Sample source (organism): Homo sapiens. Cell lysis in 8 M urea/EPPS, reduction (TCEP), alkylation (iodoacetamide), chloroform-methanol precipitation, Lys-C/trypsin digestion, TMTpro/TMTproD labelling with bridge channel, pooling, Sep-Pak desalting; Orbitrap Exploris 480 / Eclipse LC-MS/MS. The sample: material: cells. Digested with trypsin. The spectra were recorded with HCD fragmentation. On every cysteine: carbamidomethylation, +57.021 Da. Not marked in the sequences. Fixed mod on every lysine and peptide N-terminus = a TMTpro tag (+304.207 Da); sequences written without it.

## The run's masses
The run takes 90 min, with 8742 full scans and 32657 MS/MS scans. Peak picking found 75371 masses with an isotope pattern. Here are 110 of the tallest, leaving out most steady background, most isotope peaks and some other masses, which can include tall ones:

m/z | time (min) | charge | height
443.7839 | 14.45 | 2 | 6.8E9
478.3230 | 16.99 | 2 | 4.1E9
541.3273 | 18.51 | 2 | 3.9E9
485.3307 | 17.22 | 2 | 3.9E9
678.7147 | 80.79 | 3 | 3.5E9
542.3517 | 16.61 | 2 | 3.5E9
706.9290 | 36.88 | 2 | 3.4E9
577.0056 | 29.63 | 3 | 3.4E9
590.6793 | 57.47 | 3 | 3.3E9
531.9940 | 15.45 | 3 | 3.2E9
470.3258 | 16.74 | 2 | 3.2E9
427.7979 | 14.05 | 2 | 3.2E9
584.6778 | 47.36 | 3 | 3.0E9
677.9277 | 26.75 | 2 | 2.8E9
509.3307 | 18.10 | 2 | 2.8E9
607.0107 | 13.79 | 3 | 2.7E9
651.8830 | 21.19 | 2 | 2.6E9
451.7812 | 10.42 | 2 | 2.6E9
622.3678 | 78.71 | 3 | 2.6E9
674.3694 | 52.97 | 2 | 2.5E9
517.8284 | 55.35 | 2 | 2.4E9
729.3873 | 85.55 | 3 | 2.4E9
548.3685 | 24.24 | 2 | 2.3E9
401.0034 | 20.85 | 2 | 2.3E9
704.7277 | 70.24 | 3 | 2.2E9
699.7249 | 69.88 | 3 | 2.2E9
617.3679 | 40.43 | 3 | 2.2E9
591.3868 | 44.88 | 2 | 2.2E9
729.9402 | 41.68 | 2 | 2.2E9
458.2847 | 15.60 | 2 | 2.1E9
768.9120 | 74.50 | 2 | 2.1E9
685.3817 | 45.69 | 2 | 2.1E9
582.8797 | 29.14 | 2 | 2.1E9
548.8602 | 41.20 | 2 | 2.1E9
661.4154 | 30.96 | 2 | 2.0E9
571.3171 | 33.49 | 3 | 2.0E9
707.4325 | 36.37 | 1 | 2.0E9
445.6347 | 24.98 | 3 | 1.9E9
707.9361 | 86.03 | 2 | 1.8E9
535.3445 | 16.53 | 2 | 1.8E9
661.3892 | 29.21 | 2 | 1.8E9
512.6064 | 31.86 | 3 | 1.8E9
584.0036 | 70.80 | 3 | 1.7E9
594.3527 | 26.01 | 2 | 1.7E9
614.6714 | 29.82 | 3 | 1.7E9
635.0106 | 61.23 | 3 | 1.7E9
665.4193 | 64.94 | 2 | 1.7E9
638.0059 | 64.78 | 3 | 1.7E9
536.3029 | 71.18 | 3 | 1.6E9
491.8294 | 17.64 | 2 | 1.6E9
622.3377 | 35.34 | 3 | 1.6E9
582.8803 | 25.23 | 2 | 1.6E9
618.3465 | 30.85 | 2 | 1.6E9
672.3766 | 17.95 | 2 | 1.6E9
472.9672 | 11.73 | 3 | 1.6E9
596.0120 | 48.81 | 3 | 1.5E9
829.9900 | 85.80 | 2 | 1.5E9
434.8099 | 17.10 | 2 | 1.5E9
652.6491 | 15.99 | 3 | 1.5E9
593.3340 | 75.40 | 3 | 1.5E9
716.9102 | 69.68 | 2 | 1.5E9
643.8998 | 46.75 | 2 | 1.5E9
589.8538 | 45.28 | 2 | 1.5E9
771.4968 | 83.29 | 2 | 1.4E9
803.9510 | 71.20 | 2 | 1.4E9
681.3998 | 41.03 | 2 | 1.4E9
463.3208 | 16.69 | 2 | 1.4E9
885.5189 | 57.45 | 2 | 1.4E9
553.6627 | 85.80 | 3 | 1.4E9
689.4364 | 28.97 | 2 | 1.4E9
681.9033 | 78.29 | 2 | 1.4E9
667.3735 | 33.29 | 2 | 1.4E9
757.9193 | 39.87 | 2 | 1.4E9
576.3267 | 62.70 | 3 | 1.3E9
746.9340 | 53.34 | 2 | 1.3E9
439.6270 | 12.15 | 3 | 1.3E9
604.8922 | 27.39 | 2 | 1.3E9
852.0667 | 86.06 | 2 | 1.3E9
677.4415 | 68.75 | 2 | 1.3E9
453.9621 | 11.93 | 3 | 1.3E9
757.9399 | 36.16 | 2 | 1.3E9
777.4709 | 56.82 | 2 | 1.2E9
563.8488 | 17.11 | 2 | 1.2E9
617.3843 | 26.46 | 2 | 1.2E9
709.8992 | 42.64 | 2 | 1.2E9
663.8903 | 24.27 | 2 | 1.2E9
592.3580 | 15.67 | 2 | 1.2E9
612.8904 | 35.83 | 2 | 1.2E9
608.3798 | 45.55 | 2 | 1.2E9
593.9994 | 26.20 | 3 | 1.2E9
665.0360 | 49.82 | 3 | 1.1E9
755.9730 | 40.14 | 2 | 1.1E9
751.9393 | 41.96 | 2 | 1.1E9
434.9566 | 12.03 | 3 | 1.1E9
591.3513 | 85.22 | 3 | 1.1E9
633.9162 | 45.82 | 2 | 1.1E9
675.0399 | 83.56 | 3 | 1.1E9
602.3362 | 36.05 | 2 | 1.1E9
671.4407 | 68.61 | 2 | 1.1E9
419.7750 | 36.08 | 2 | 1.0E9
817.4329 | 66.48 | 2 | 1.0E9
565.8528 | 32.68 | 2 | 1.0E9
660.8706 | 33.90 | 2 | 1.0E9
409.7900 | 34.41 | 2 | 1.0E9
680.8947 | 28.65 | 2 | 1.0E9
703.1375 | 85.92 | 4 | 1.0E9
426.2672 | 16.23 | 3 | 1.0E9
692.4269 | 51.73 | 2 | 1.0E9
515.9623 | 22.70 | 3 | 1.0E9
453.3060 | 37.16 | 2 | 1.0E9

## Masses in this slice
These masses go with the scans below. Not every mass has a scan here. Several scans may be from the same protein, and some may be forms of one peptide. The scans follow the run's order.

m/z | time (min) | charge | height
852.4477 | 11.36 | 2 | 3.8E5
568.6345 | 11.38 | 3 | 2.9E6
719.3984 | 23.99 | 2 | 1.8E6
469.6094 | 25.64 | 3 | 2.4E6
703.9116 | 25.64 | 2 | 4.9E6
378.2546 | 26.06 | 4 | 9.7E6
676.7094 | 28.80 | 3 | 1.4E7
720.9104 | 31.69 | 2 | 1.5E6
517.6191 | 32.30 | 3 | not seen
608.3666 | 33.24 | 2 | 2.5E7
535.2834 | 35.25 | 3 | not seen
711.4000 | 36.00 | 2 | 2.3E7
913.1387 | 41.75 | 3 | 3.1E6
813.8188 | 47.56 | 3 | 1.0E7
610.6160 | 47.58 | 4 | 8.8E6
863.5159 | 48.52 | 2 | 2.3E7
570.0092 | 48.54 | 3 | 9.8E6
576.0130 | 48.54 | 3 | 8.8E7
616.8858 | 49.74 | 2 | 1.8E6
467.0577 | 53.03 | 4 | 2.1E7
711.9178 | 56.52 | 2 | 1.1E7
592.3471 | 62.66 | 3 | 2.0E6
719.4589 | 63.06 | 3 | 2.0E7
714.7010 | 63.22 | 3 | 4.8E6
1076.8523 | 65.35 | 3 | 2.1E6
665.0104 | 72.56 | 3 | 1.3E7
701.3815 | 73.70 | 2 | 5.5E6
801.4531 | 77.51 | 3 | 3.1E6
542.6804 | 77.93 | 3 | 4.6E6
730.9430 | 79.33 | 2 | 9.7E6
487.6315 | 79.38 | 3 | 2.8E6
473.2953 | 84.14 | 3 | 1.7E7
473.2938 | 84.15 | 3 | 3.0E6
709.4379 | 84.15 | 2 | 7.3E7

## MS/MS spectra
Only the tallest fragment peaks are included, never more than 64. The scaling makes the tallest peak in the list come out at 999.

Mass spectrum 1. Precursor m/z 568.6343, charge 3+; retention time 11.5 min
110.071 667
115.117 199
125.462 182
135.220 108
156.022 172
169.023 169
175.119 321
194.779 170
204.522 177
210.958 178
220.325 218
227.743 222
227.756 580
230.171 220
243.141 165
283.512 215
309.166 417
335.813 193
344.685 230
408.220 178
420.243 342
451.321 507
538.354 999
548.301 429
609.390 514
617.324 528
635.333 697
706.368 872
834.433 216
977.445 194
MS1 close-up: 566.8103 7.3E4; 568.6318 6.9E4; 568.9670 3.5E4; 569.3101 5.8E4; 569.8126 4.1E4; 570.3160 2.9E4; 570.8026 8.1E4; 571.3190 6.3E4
Possible sequences:
- DQSAQCTASK | very high
Peak identities:
451.321 → y1
538.354 → y2
609.390 → y3
420.243 → b1
548.301 → b2
635.333 → b3
706.368 → b4
834.433 → b5
617.324 → b3-H2O

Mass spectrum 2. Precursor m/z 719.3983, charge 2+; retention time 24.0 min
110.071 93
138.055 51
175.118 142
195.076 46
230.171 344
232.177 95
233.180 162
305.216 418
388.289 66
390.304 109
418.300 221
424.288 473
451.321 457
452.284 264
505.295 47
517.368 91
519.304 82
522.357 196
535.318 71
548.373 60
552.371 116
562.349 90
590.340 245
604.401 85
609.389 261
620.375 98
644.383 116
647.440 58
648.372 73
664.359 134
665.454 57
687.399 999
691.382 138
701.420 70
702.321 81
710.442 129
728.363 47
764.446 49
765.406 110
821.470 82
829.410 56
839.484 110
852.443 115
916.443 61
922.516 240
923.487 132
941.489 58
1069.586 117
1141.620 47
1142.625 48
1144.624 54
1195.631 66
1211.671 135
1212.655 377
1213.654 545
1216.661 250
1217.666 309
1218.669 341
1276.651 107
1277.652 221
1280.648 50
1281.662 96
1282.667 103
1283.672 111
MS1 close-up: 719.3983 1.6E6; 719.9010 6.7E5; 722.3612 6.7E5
Possible sequences:
- FM[+15.9949]ETSAK | very high
Peak identities:
451.321 → y1
522.357 → y2
609.389 → y3
710.442 → y4
839.484 → y5
452.284 → b1
728.363 → b3
829.410 → b4
916.443 → b5
821.470 → y5-H2O
922.516 → y6-CH4SO
535.318 → b2-CH4SO
852.443 → b5-CH4SO
923.487 → b6-CH4SO
424.288 → a1
687.399 → precursor-CH4SO++
305.216 → tag ion

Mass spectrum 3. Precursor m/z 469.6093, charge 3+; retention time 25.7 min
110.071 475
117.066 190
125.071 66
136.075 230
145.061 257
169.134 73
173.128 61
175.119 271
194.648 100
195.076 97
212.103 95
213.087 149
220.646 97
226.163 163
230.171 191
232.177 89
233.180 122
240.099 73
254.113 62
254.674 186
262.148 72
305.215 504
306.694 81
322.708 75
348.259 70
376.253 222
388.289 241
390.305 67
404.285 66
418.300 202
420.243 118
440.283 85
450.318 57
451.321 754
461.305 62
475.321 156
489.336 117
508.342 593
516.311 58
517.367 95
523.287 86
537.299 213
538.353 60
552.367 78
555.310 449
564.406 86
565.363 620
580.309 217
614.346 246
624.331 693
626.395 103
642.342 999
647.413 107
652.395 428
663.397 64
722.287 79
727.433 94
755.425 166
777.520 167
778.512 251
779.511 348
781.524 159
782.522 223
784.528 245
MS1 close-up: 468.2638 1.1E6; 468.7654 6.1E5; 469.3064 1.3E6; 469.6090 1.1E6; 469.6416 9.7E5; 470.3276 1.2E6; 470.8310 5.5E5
Possible sequences:
- YSSLSGGK | very high
Peak identities:
451.321 → y1
226.163 → y1++
508.342 → y2
254.674 → y2++
565.363 → y3
652.395 → y4
555.310 → b2
642.342 → b3
755.425 → b4
537.299 → b2-H2O
624.331 → b3-H2O
440.283 → a1
614.346 → a3
727.433 → a4
117.066 → internal SG-CO
145.061 → internal SG
136.075 → Imm-Y
305.215 → tag ion

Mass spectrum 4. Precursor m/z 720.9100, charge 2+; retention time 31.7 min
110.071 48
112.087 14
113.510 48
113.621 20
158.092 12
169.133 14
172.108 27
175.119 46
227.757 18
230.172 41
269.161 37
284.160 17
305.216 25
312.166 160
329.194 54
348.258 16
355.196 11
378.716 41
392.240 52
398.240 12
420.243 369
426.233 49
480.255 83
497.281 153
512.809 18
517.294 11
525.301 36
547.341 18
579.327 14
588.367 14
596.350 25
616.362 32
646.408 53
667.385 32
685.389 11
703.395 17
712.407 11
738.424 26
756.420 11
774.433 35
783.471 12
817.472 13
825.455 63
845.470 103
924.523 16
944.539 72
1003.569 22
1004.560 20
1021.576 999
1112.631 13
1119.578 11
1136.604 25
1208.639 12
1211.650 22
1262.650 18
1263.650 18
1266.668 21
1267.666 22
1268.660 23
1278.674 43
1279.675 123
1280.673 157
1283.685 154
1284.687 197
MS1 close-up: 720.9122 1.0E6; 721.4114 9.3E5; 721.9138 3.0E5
Possible sequences:
- DPVSAAVPAPGR | very high
Peak identities:
175.119 → y1
329.194 → y3
497.281 → y5
596.350 → y6
667.385 → y7
738.424 → y8
825.455 → y9
924.523 → y10
1021.576 → y11
420.243 → b1
517.294 → b2
616.362 → b3
703.395 → b4
774.433 → b5
845.470 → b6
944.539 → b7
1112.631 → b9
158.092 → y1-NH3
312.166 → y3-NH3
480.255 → y5-NH3
579.327 → y6-NH3
1003.569 → y11-H2O
1004.560 → y11-NH3
685.389 → b4-H2O
756.420 → b5-H2O
392.240 → a1
588.367 → a3
817.472 → a6
712.407 → precursor-NH3++
284.160 → internal PVS
355.196 → internal PVSA
426.233 → internal PVSAA
525.301 → internal PVSAAV
112.087 → Imm-R-NH3
305.216 → tag ion

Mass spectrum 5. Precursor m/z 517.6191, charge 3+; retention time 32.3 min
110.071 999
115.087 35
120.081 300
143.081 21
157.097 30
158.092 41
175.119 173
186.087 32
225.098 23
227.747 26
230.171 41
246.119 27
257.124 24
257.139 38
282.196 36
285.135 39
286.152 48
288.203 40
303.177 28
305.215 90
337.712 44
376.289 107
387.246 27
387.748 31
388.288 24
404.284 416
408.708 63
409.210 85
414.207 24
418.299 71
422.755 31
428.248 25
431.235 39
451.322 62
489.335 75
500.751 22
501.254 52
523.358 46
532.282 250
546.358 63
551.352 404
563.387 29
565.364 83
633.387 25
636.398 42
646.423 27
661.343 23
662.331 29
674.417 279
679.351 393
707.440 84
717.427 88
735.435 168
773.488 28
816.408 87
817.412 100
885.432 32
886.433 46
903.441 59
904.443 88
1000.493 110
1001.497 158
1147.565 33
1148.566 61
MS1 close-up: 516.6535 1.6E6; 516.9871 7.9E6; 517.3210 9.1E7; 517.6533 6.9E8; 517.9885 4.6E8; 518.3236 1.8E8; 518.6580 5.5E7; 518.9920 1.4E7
Possible sequences:
- VFPSHFTQQR | very high
Peak identities:
175.119 → y1
303.177 → y2
431.235 → y3
532.282 → y4
679.351 → y5
816.408 → y6
408.708 → y6++
903.441 → y7
1000.493 → y8
500.751 → y8++
1147.565 → y9
404.284 → b1
551.352 → b2
735.435 → b4
158.092 → y1-NH3
286.152 → y2-NH3
414.207 → y3-NH3
661.343 → y5-H2O
662.331 → y5-NH3
885.432 → y7-H2O
717.427 → b4-H2O
376.289 → a1
523.358 → a2
707.440 → a4
225.098 → internal SH
257.124 → internal QQ
257.139 → internal HF-CO
285.135 → internal HF
110.071 → Imm-H
120.081 → Imm-F
305.215 → tag ion

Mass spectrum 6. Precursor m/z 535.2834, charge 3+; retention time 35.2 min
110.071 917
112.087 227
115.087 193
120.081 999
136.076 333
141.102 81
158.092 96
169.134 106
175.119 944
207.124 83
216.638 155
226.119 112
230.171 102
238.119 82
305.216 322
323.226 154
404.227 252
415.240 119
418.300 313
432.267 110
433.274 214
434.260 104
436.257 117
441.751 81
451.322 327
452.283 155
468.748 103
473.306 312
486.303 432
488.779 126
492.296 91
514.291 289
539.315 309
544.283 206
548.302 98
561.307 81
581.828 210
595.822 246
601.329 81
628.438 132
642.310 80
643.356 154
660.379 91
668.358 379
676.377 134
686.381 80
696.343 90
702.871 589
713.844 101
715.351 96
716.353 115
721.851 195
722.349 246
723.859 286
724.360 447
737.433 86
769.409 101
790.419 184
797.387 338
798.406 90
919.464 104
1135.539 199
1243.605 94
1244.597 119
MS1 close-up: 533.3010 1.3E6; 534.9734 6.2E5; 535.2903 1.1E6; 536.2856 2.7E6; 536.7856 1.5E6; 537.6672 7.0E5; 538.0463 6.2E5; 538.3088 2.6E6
Possible sequences:
- FSEEFVETRR | very high
Peak identities:
175.119 → y1
432.267 → y3
216.638 → y3++
561.307 → y4
660.379 → y5
404.227 → y6++
468.748 → y7++
452.283 → b1
539.315 → b2
668.358 → b3
158.092 → y1-NH3
415.240 → y3-NH3
544.283 → y4-NH3
643.356 → y5-NH3
790.419 → y6-NH3
919.464 → y7-NH3
1135.539 → y9-NH3
112.087 → Imm-R-NH3
120.081 → Imm-F
305.216 → tag ion

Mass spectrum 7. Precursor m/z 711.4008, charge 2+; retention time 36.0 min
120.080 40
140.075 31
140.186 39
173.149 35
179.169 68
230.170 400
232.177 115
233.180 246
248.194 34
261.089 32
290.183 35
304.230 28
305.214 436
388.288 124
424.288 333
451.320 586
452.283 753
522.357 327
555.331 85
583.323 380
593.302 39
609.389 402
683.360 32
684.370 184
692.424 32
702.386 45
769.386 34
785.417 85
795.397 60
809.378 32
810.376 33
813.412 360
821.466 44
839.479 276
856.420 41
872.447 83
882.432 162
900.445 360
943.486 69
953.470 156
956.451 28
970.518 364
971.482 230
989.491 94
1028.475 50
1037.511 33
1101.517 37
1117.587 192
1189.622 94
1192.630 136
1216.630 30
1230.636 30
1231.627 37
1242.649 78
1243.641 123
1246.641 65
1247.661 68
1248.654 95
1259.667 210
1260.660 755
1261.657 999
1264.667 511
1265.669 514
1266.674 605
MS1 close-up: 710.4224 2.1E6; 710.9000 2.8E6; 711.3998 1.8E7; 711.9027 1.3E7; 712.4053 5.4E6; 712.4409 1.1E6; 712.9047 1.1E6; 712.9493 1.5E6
Compared with scan 2, the neutral mass is about 15.99 Da lighter. Shared peaks include that scan's b1, y1, y2, y3 and y5. Moved by the same mass: scan 2's b4 to 813.412, b5 to 900.445.
Possible sequences:
- FMETSAK | high
Peak identities:
451.320 → y1
522.357 → y2
609.389 → y3
839.479 → y5
970.518 → y6
452.283 → b1
583.323 → b2
813.412 → b4
900.445 → b5
971.482 → b6
692.424 → y4-H2O
821.466 → y5-H2O
795.397 → b4-H2O
882.432 → b5-H2O
953.470 → b6-H2O
424.288 → a1
555.331 → a2
684.370 → a3
785.417 → a4
872.447 → a5
943.486 → a6
261.089 → internal ME
120.080 → Imm-F
305.214 → tag ion

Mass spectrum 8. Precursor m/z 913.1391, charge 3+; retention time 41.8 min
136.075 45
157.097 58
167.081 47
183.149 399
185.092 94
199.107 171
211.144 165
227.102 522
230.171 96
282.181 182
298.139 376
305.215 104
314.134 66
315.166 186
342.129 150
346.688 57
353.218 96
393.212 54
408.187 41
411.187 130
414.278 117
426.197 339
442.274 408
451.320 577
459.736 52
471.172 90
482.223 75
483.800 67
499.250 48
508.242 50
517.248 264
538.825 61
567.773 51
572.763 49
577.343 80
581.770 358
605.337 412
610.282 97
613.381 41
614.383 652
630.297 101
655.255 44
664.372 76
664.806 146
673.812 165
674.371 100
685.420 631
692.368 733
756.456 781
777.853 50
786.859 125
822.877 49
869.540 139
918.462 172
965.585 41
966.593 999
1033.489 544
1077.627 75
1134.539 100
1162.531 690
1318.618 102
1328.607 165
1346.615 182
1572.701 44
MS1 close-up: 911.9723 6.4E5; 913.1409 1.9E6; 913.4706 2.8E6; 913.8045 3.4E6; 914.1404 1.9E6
Possible sequences:
- HYSPEDEPSPEAQPIAAYK | very high
Peak identities:
451.320 → y1
614.383 → y2
685.420 → y3
756.456 → y4
869.540 → y5
966.593 → y6
483.800 → y6++
442.274 → b1
605.337 → b2
692.368 → b3
346.688 → b3++
918.462 → b5
459.736 → b5++
1033.489 → b6
517.248 → b6++
1162.531 → b7
581.770 → b7++
630.297 → b8++
1346.615 → b9
673.812 → b9++
1572.701 → b11
786.859 → b11++
1077.627 → y7-NH3
508.242 → b6-H2O++
572.763 → b7-H2O++
1328.607 → b9-H2O
664.806 → b9-H2O++
777.853 → b11-H2O++
414.278 → a1
577.343 → a2
664.372 → a3
1134.539 → a7
1318.618 → a9
157.097 → internal SP-CO
167.081 → internal SP-H2O
183.149 → internal PI-CO
185.092 → internal SP
199.107 → internal PE-CO
211.144 → internal PI
227.102 → internal PE
282.181 → internal PIA
298.139 → internal PEA
314.134 → internal SPE
342.129 → internal PED
353.218 → internal PIAA
411.187 → internal EPSP
426.197 → internal PEAQ
471.172 → internal PEDE
482.223 → internal PSPEA
610.282 → internal PSPEAQ
655.255 → internal PEDEPS
136.075 → Imm-Y
305.215 → tag ion

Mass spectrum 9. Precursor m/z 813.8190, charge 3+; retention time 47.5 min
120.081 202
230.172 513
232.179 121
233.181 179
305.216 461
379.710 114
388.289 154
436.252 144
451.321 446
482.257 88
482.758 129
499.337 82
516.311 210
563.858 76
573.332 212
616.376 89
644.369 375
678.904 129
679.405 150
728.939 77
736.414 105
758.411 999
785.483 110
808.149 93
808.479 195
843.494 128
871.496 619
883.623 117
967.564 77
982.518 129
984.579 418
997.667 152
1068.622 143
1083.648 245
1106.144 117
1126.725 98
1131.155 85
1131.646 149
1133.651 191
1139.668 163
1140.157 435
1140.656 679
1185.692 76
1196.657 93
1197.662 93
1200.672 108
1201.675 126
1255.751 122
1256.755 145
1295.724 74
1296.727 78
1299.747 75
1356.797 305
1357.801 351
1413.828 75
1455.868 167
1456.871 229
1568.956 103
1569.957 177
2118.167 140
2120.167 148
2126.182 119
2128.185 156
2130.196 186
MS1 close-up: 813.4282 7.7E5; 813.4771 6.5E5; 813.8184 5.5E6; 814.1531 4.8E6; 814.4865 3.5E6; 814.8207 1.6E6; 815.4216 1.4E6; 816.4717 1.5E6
Possible sequences:
- PNGANILVTEENKK | very high
Peak identities:
451.321 → y1
883.623 → y2
997.667 → y3
499.337 → y3++
563.858 → y4++
1255.751 → y5
1356.797 → y6
678.904 → y6++
1455.868 → y7
1568.956 → y8
516.311 → b2
573.332 → b3
644.369 → b4
758.411 → b5
871.496 → b6
984.579 → b7
1083.648 → b8
1295.724 → b10-H2O
616.376 → a4
808.149 → precursor-NH3+++
305.216 → tag ion
679.405 → y6++ isotope
808.479 → precursor-NH3+++ isotope
1256.755 → y5 isotope
1296.727 → b10-H2O isotope
1357.801 → y6 isotope
1456.871 → y7 isotope
1569.957 → y8 isotope

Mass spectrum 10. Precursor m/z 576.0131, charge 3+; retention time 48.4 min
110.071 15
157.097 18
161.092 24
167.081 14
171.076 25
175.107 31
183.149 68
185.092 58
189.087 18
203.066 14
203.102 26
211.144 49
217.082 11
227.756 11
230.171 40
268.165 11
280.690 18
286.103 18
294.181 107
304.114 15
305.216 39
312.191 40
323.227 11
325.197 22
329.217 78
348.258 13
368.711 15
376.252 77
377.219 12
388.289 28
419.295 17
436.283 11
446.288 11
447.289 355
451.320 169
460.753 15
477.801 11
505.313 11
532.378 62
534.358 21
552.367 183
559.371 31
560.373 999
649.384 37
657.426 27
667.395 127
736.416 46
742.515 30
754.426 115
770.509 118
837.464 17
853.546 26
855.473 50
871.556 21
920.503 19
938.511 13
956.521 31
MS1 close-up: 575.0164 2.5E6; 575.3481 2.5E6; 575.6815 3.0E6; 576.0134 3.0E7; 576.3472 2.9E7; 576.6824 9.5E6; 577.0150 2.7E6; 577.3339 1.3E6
Possible sequences:
- AALPLTTSDTK | very high
Peak identities:
451.320 → y1
552.367 → y2
667.395 → y3
754.426 → y4
855.473 → y5
956.521 → y6
376.252 → b1
447.289 → b2
560.373 → b3
657.426 → b4
770.509 → b5
871.556 → b6
534.358 → y2-H2O
649.384 → y3-H2O
325.197 → y3-H2O++
736.416 → y4-H2O
368.711 → y4-H2O++
837.464 → y5-H2O
938.511 → y6-H2O
853.546 → b6-H2O
348.258 → a1
419.295 → a2
532.378 → a3
742.515 → a5
161.092 → internal TS-CO
171.076 → internal TS-H2O
175.107 → internal TT-CO
183.149 → internal LP-CO
185.092 → internal TT-H2O
189.087 → internal TS
203.066 → internal SD
203.102 → internal TT
211.144 → internal LP
217.082 → internal DT
286.103 → internal TSD-H2O
294.181 → internal PLT-H2O
304.114 → internal TSD
312.191 → internal PLT
305.216 → tag ion

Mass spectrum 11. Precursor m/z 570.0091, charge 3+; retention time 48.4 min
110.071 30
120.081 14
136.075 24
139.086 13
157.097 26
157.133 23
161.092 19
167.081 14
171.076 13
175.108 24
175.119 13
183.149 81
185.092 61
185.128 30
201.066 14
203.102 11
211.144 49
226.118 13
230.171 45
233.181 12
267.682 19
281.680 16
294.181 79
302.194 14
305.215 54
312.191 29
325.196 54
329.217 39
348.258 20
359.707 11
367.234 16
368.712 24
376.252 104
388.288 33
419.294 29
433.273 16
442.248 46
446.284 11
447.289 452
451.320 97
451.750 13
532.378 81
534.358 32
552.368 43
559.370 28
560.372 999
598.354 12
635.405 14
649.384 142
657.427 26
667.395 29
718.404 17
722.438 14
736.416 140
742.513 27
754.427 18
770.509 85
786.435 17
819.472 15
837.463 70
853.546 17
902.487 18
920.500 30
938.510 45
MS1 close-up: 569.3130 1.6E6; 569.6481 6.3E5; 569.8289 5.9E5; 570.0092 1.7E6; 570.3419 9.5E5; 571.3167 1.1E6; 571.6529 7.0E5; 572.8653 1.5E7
Possible sequences: no peptide assigned

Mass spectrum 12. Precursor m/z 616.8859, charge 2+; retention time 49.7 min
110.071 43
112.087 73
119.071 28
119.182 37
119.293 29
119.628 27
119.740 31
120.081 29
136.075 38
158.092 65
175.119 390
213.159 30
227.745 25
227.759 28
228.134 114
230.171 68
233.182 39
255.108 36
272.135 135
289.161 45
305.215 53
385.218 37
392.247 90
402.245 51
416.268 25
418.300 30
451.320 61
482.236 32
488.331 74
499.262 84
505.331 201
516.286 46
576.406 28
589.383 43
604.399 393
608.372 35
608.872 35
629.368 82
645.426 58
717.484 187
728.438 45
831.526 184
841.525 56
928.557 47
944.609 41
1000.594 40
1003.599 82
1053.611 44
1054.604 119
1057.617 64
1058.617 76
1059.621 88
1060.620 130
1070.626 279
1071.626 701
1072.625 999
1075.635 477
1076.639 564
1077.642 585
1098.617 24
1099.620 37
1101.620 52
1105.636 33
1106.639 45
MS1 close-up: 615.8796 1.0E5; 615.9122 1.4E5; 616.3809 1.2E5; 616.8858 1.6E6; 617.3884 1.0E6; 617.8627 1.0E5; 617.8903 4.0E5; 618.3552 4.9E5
Possible sequences:
- SLVINLNR | very high
Peak identities:
175.119 → y1
289.161 → y2
402.245 → y3
516.286 → y4
629.368 → y5
728.438 → y6
841.525 → y7
392.247 → b1
505.331 → b2
604.399 → b3
717.484 → b4
831.526 → b5
944.609 → b6
158.092 → y1-NH3
272.135 → y2-NH3
385.218 → y3-NH3
499.262 → y4-NH3
576.406 → a3
608.372 → precursor-NH3++
112.087 → Imm-R-NH3
305.215 → tag ion
608.872 → precursor-NH3++ isotope

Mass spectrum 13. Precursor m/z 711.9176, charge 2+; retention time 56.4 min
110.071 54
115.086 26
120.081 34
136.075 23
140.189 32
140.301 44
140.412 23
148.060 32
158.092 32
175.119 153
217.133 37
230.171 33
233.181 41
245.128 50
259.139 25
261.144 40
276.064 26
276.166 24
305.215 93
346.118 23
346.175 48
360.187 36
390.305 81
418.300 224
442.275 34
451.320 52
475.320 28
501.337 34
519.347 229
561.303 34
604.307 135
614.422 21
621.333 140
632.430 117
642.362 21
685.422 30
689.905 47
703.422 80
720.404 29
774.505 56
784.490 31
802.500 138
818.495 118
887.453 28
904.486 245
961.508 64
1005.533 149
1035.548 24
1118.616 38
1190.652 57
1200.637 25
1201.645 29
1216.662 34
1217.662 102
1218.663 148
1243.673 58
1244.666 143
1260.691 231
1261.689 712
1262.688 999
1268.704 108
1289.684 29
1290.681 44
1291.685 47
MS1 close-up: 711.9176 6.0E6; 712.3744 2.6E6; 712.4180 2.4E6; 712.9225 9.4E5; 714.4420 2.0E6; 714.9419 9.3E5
Possible sequences:
- LTPSVPFTTR | very high
Peak identities:
175.119 → y1
276.166 → y2
621.333 → y5
720.404 → y6
904.486 → y8
1005.533 → y9
418.300 → b1
519.347 → b2
802.500 → b5
158.092 → y1-NH3
259.139 → y2-NH3
360.187 → y3-NH3
604.307 → y5-NH3
887.453 → y8-NH3
501.337 → b2-H2O
685.422 → b4-H2O
784.490 → b5-H2O
390.305 → a1
774.505 → a5
346.175 → internal PFT
120.081 → Imm-F
305.215 → tag ion

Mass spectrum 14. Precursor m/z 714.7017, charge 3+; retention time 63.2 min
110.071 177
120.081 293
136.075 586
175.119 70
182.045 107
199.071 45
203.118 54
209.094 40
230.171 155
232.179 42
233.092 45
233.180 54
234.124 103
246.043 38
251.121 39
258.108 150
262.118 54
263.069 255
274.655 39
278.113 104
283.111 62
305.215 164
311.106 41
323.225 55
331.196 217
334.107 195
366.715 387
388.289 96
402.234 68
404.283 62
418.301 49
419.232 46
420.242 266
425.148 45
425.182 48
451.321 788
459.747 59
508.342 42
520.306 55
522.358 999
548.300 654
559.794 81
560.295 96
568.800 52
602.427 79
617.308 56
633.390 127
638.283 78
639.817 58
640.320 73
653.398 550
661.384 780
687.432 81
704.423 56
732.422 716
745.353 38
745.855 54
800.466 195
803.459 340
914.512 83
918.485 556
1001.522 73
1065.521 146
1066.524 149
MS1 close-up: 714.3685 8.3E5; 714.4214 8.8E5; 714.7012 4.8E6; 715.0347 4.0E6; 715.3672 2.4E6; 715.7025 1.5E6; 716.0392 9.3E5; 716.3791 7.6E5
Possible sequences:
- DQLAADM[+15.9949]YNFMAK | very high
Peak identities:
451.321 → y1
522.358 → y2
653.398 → y3
800.466 → y4
914.512 → y5
420.242 → b1
548.300 → b2
661.384 → b3
732.422 → b4
803.459 → b5
918.485 → b6
1065.521 → b7
1001.522 → b7-CH4SO
520.306 → a2
633.390 → a3
704.423 → a4
234.124 → internal NF-CO
258.108 → internal AAD
262.118 → internal NF
263.069 → internal DM[+15.9949]
278.113 → internal YN
283.111 → internal M[+15.9949]Y-CO
311.106 → internal M[+15.9949]Y
334.107 → internal ADM[+15.9949]
425.148 → internal M[+15.9949]YN
425.182 → internal YNF
120.081 → Imm-F
136.075 → Imm-Y
305.215 → tag ion
1066.524 → b7 isotope

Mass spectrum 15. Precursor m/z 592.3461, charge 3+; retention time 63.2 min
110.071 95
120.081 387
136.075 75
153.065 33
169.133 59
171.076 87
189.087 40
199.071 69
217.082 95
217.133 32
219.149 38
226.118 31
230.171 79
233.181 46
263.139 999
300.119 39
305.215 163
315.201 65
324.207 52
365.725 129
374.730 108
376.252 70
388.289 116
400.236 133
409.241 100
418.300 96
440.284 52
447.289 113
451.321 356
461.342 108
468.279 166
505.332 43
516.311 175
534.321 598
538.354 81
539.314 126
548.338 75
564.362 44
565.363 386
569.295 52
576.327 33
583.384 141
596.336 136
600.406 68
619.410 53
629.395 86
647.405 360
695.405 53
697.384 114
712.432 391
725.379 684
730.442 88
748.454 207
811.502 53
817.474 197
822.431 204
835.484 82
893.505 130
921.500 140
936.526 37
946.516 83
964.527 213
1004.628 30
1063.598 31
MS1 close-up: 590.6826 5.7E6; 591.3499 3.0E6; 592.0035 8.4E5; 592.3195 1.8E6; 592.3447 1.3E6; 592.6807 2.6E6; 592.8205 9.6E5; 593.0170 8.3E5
Possible sequences:
- AASITSEVFNK | very high
Peak identities:
451.321 → y1
565.363 → y2
712.432 → y3
811.502 → y4
376.252 → b1
447.289 → b2
534.321 → b3
647.405 → b4
748.454 → b5
835.484 → b6
964.527 → b7
1063.598 → b8
548.338 → y2-NH3
695.405 → y3-NH3
516.311 → b3-H2O
629.395 → b4-H2O
730.442 → b5-H2O
817.474 → b6-H2O
946.516 → b7-H2O
619.410 → a4
171.076 → internal TS-H2O
189.087 → internal TS
199.071 → internal SE-H2O
217.082 → internal SE
120.081 → Imm-F
305.215 → tag ion

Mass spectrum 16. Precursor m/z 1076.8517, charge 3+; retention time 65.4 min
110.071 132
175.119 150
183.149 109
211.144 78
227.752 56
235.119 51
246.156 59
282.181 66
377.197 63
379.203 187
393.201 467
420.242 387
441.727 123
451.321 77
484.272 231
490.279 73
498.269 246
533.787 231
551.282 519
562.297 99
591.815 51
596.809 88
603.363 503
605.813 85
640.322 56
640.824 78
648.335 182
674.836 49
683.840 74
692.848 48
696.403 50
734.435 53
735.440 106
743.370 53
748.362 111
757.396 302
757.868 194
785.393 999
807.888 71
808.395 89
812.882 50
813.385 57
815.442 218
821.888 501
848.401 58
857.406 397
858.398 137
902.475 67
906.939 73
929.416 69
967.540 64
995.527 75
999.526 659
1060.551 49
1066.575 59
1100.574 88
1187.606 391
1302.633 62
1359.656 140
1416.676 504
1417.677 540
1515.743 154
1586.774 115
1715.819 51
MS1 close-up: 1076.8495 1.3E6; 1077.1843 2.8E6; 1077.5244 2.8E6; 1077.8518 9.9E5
Possible sequences:
- DMPHPLAGSSSEEAVGGDSTPSPDLLMAR | very high
Peak identities:
175.119 → y1
246.156 → y2
377.197 → y3
490.279 → y4
603.363 → y5
815.442 → y7
902.475 → y8
999.526 → y9
1100.574 → y10
1187.606 → y11
1302.633 → y12
1359.656 → y13
1416.676 → y14
1515.743 → y15
1586.774 → y16
1715.819 → y17
420.242 → b1
551.282 → b2
648.335 → b3
785.393 → b4
393.201 → b4++
441.727 → b5++
995.527 → b6
498.269 → b6++
1066.575 → b7
533.787 → b7++
562.297 → b8++
605.813 → b9++
692.848 → b11++
821.888 → b13++
857.406 → b14++
906.939 → b15++
596.809 → b9-H2O++
640.322 → b10-H2O++
683.840 → b11-H2O++
748.362 → b12-H2O++
812.882 → b13-H2O++
848.401 → b14-H2O++
1417.677 → b26-H2O++
757.396 → a4
967.540 → a6
183.149 → internal PL-CO
211.144 → internal PL
235.119 → internal PH
282.181 → internal PLA
110.071 → Imm-H
640.824 → b10-H2O++ isotope
813.385 → b13-H2O++ isotope

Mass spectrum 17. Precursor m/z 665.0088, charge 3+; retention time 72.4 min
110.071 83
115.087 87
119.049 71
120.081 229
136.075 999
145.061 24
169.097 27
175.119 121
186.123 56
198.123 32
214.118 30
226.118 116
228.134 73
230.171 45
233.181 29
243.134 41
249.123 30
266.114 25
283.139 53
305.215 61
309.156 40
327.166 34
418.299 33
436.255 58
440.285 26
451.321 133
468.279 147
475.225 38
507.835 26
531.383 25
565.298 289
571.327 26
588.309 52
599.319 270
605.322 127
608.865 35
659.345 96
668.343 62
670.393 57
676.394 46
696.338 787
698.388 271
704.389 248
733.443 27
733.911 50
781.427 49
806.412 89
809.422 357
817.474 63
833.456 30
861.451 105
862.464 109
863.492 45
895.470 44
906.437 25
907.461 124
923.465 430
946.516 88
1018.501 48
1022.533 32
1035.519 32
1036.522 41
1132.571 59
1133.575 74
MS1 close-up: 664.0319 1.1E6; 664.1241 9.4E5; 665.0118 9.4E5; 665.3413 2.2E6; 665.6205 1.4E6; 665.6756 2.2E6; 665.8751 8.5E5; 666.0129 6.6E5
Possible sequences:
- YMVYPQTFALNADR | very high
Peak identities:
175.119 → y1
475.225 → y4
588.309 → y5
659.345 → y6
806.412 → y7
907.461 → y8
1035.519 → y9
1132.571 → y10
468.279 → b1
599.319 → b2
698.388 → b3
861.451 → b4
1018.501 → y9-NH3
440.285 → a1
571.327 → a2
670.393 → a3
833.456 → a4
309.156 → internal PQT-H2O
327.166 → internal PQT
120.081 → Imm-F
136.075 → Imm-Y
305.215 → tag ion
1036.522 → y9 isotope
1133.575 → y10 isotope

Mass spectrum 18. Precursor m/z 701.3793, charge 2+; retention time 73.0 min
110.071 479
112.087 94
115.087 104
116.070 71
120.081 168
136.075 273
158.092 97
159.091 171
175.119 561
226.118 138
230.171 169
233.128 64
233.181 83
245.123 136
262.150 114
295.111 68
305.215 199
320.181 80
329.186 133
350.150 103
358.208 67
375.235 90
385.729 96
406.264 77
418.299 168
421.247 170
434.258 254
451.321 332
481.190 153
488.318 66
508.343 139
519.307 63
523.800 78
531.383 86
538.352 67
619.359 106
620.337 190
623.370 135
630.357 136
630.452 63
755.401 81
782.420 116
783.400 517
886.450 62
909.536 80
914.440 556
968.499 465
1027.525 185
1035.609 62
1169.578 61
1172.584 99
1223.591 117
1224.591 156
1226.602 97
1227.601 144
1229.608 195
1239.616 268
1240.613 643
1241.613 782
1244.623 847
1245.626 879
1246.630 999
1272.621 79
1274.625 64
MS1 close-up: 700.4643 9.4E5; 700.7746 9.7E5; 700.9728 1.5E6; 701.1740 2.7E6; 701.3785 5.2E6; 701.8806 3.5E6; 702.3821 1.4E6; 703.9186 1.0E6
Possible sequences:
- EWYMIISR | very high
Peak identities:
175.119 → y1
262.150 → y2
375.235 → y3
488.318 → y4
619.359 → y5
782.420 → y6
968.499 → y7
434.258 → b1
620.337 → b2
783.400 → b3
914.440 → b4
1027.525 → b5
158.092 → y1-NH3
245.123 → y2-NH3
358.208 → y3-NH3
406.264 → a1
755.401 → a3
886.450 → a4
481.190 → internal WYM
112.087 → Imm-R-NH3
136.075 → Imm-Y
159.091 → Imm-W
305.215 → tag ion

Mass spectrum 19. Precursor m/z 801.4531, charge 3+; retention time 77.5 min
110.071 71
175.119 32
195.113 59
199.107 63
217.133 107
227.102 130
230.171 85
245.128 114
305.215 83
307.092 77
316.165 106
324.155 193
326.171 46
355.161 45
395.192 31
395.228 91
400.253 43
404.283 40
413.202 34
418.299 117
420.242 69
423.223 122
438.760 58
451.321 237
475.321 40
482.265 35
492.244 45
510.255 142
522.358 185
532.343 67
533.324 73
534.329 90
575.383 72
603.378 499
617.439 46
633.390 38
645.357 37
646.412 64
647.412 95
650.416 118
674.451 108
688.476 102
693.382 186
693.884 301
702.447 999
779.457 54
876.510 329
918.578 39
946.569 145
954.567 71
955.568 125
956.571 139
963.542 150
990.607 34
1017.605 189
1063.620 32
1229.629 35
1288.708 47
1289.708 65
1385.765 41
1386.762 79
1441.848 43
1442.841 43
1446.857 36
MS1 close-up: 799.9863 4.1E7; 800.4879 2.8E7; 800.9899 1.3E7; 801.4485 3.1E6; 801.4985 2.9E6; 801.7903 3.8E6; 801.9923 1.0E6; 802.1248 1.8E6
Possible sequences:
- LGGAVPFAPPEVSPEQAK | high
Peak identities:
451.321 → y1
522.358 → y2
650.416 → y3
779.457 → y4
876.510 → y5
438.760 → y5++
963.542 → y6
1288.708 → y9
1385.765 → y10
693.382 → y10++
418.299 → b1
475.321 → b2
532.343 → b3
603.378 → b4
702.447 → b5
946.569 → b7
1017.605 → b8
633.390 → y3-NH3
575.383 → a4
674.451 → a5
918.578 → a7
195.113 → internal PP
199.107 → internal PE-CO
217.133 → internal PF-CO
227.102 → internal PE
245.128 → internal PF
316.165 → internal PFA
324.155 → internal PPE
326.171 → internal PEV
355.161 → internal PEQ
395.192 → internal APPE
413.202 → internal PEVS
423.223 → internal PPEV
510.255 → internal PPEVS
305.215 → tag ion
693.884 → y10++ isotope
1289.708 → y9 isotope

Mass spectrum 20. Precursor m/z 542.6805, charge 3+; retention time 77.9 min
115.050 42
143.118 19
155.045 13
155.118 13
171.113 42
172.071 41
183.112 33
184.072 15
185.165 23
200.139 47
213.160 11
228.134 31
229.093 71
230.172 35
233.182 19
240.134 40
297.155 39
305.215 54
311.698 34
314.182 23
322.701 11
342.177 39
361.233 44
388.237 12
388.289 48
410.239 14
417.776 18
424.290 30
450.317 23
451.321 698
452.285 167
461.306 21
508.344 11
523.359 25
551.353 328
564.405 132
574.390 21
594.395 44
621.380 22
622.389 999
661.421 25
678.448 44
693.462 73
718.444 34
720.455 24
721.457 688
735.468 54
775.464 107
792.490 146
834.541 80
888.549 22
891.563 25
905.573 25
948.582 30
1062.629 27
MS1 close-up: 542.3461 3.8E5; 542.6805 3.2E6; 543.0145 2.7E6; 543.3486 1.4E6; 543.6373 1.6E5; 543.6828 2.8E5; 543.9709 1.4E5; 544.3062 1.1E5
Possible sequences:
- FVAVLGGNIK | very high
Peak identities:
451.321 → y1
564.405 → y2
678.448 → y3
735.468 → y4
792.490 → y5
905.573 → y6
452.285 → b1
551.353 → b2
622.389 → b3
721.457 → b4
834.541 → b5
891.563 → b6
948.582 → b7
1062.629 → b8
661.421 → y3-NH3
718.444 → y4-NH3
775.464 → y5-NH3
388.237 → y5-NH3++
888.549 → y6-NH3
424.290 → a1
523.359 → a2
594.395 → a3
693.462 → a4
115.050 → internal GG
143.118 → internal VA-CO
171.113 → internal VA
172.071 → internal GN
185.165 → internal VL-CO
200.139 → internal NI-CO
213.160 → internal VL
228.134 → internal NI
229.093 → internal GGN
342.177 → internal LGGN
305.215 → tag ion

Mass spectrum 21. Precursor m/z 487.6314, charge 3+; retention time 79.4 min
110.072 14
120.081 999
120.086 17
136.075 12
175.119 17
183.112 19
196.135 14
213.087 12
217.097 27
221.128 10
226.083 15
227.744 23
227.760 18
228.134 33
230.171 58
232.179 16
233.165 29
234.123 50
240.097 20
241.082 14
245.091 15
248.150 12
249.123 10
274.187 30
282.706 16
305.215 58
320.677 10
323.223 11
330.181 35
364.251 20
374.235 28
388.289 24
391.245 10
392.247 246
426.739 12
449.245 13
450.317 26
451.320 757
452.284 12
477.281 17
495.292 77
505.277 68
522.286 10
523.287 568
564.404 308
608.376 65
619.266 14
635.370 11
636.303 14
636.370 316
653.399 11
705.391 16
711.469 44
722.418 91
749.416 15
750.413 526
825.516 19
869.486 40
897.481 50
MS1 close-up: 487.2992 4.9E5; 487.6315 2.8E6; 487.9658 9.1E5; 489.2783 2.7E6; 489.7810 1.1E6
Possible sequences:
- SMLNFLK | very high
Peak identities:
451.320 → y1
564.404 → y2
282.706 → y2++
711.469 → y3
825.516 → y4
392.247 → b1
523.287 → b2
636.370 → b3
750.413 → b4
897.481 → b5
505.277 → b2-H2O
364.251 → a1
495.292 → a2
608.376 → a3
722.418 → a4
869.486 → a5
228.134 → internal LN
120.081 → Imm-F
305.215 → tag ion

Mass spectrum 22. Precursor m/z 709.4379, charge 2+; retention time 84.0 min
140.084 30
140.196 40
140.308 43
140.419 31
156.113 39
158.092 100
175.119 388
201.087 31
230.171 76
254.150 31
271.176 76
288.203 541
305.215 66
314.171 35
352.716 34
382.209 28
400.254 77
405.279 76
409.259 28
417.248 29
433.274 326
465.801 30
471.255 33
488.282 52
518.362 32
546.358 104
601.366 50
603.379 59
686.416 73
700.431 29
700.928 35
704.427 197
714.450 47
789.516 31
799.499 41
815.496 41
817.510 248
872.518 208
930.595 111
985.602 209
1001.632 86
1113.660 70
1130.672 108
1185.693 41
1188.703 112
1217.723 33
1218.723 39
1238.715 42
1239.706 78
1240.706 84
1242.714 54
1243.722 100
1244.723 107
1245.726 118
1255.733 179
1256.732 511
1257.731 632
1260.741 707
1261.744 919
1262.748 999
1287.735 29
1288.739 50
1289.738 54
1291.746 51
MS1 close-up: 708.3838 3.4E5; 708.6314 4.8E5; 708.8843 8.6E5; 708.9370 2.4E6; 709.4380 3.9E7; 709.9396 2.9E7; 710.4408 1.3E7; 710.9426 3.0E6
Possible sequences:
- QIGTLLAELR | very high
Peak identities:
175.119 → y1
288.203 → y2
417.248 → y3
488.282 → y4
601.366 → y5
714.450 → y6
815.496 → y7
872.518 → y8
985.602 → y9
433.274 → b1
546.358 → b2
603.379 → b3
704.427 → b4
817.510 → b5
930.595 → b6
1001.632 → b7
1130.672 → b8
158.092 → y1-NH3
271.176 → y2-NH3
471.255 → y4-NH3
686.416 → b4-H2O
799.499 → b5-H2O
405.279 → a1
518.362 → a2
789.516 → a5
700.431 → precursor-H2O++
700.928 → precursor-NH3++
314.171 → internal LAE
305.215 → tag ion

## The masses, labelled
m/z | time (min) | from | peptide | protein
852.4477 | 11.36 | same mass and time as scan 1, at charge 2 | DQSAQCTASK | HUWE1
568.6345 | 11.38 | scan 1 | DQSAQCTASK | HUWE1
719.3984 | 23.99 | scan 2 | FM[+15.9949]ETSAK | RAP2B (or a close relative)
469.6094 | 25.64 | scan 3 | YSSLSGGK | PHLDB2
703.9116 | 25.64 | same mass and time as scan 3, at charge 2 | YSSLSGGK | PHLDB2
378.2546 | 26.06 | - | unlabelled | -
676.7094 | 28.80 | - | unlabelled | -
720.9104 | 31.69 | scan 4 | DPVSAAVPAPGR | ARHGAP17
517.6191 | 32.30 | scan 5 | VFPSHFTQQR | HUWE1
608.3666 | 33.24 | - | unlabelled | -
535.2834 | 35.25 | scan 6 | FSEEFVETRR | SNX30
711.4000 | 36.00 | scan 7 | FMETSAK | RAP2B (or a close relative)
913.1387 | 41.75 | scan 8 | HYSPEDEPSPEAQPIAAYK | Uncharacterized protein FLJ45252 (Q6ZSR9)
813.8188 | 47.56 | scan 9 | PNGANILVTEENKK | HUWE1
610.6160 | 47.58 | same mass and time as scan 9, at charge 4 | PNGANILVTEENKK | HUWE1
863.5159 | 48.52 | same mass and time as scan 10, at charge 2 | AALPLTTSDTK | HUWE1
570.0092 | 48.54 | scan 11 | unlabelled | -
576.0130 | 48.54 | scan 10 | AALPLTTSDTK | HUWE1
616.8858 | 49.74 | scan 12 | SLVINLNR | SUPT16H
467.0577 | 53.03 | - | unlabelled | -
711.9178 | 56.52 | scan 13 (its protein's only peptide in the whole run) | LTPSVPFTTR | CYP24A1 (rests on one peptide)
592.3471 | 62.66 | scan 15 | AASITSEVFNK | SUPT16H
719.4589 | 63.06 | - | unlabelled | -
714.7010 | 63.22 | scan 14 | DQLAADM[+15.9949]YNFMAK | ARHGAP17
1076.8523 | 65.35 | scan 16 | DMPHPLAGSSSEEAVGGDSTPSPDLLMAR | SNX30
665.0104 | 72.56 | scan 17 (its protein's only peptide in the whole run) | YMVYPQTFALNADR | MRPS30 (rests on one peptide)
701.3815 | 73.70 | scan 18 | EWYMIISR | HUWE1
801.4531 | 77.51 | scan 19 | LGGAVPFAPPEVSPEQAK | Uncharacterized protein FLJ45252 (Q6ZSR9)
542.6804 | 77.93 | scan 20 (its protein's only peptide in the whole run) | FVAVLGGNIK | DDX11 (or a close relative) (rests on one peptide)
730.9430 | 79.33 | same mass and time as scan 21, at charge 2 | SMLNFLK | HUWE1
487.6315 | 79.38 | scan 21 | SMLNFLK | HUWE1
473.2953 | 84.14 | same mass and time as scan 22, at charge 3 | QIGTLLAELR | HUWE1
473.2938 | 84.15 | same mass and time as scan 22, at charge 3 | QIGTLLAELR | HUWE1
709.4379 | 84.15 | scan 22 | QIGTLLAELR | HUWE1

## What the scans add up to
- Scans 1, 5, 9, 10, 18, 21 and 22: 7 peptides of E3 ubiquitin-protein ligase HUWE1 (HUWE1, Q7Z6Z7). These scans cover residues 510-516, 1498-1508, 2716-2725, 3346-3355, 3637-3646, 4064-4071 and 4191-4204 of its 4374 residues.
- Scans 4 and 14: 2 peptides of Rho GTPase-activating protein 17 (ARHGAP17, Q68EM7). These scans cover residues 192-204 and 581-592 of its 881 residues.
- Scans 6 and 16: 2 peptides of Sorting nexin-30 (SNX30, Q5VWJ9). These scans cover residues 19-47 and 168-177 of its 437 residues.
- Scans 8 and 19: 2 peptides of Uncharacterized protein FLJ45252 (Q6ZSR9). These scans cover residues 81-98 and 292-310 of its 355 residues.
- Scans 12 and 15: 2 peptides of FACT complex subunit SPT16 (SUPT16H, Q9Y5B9). These scans cover residues 186-196 and 650-657 of its 1047 residues.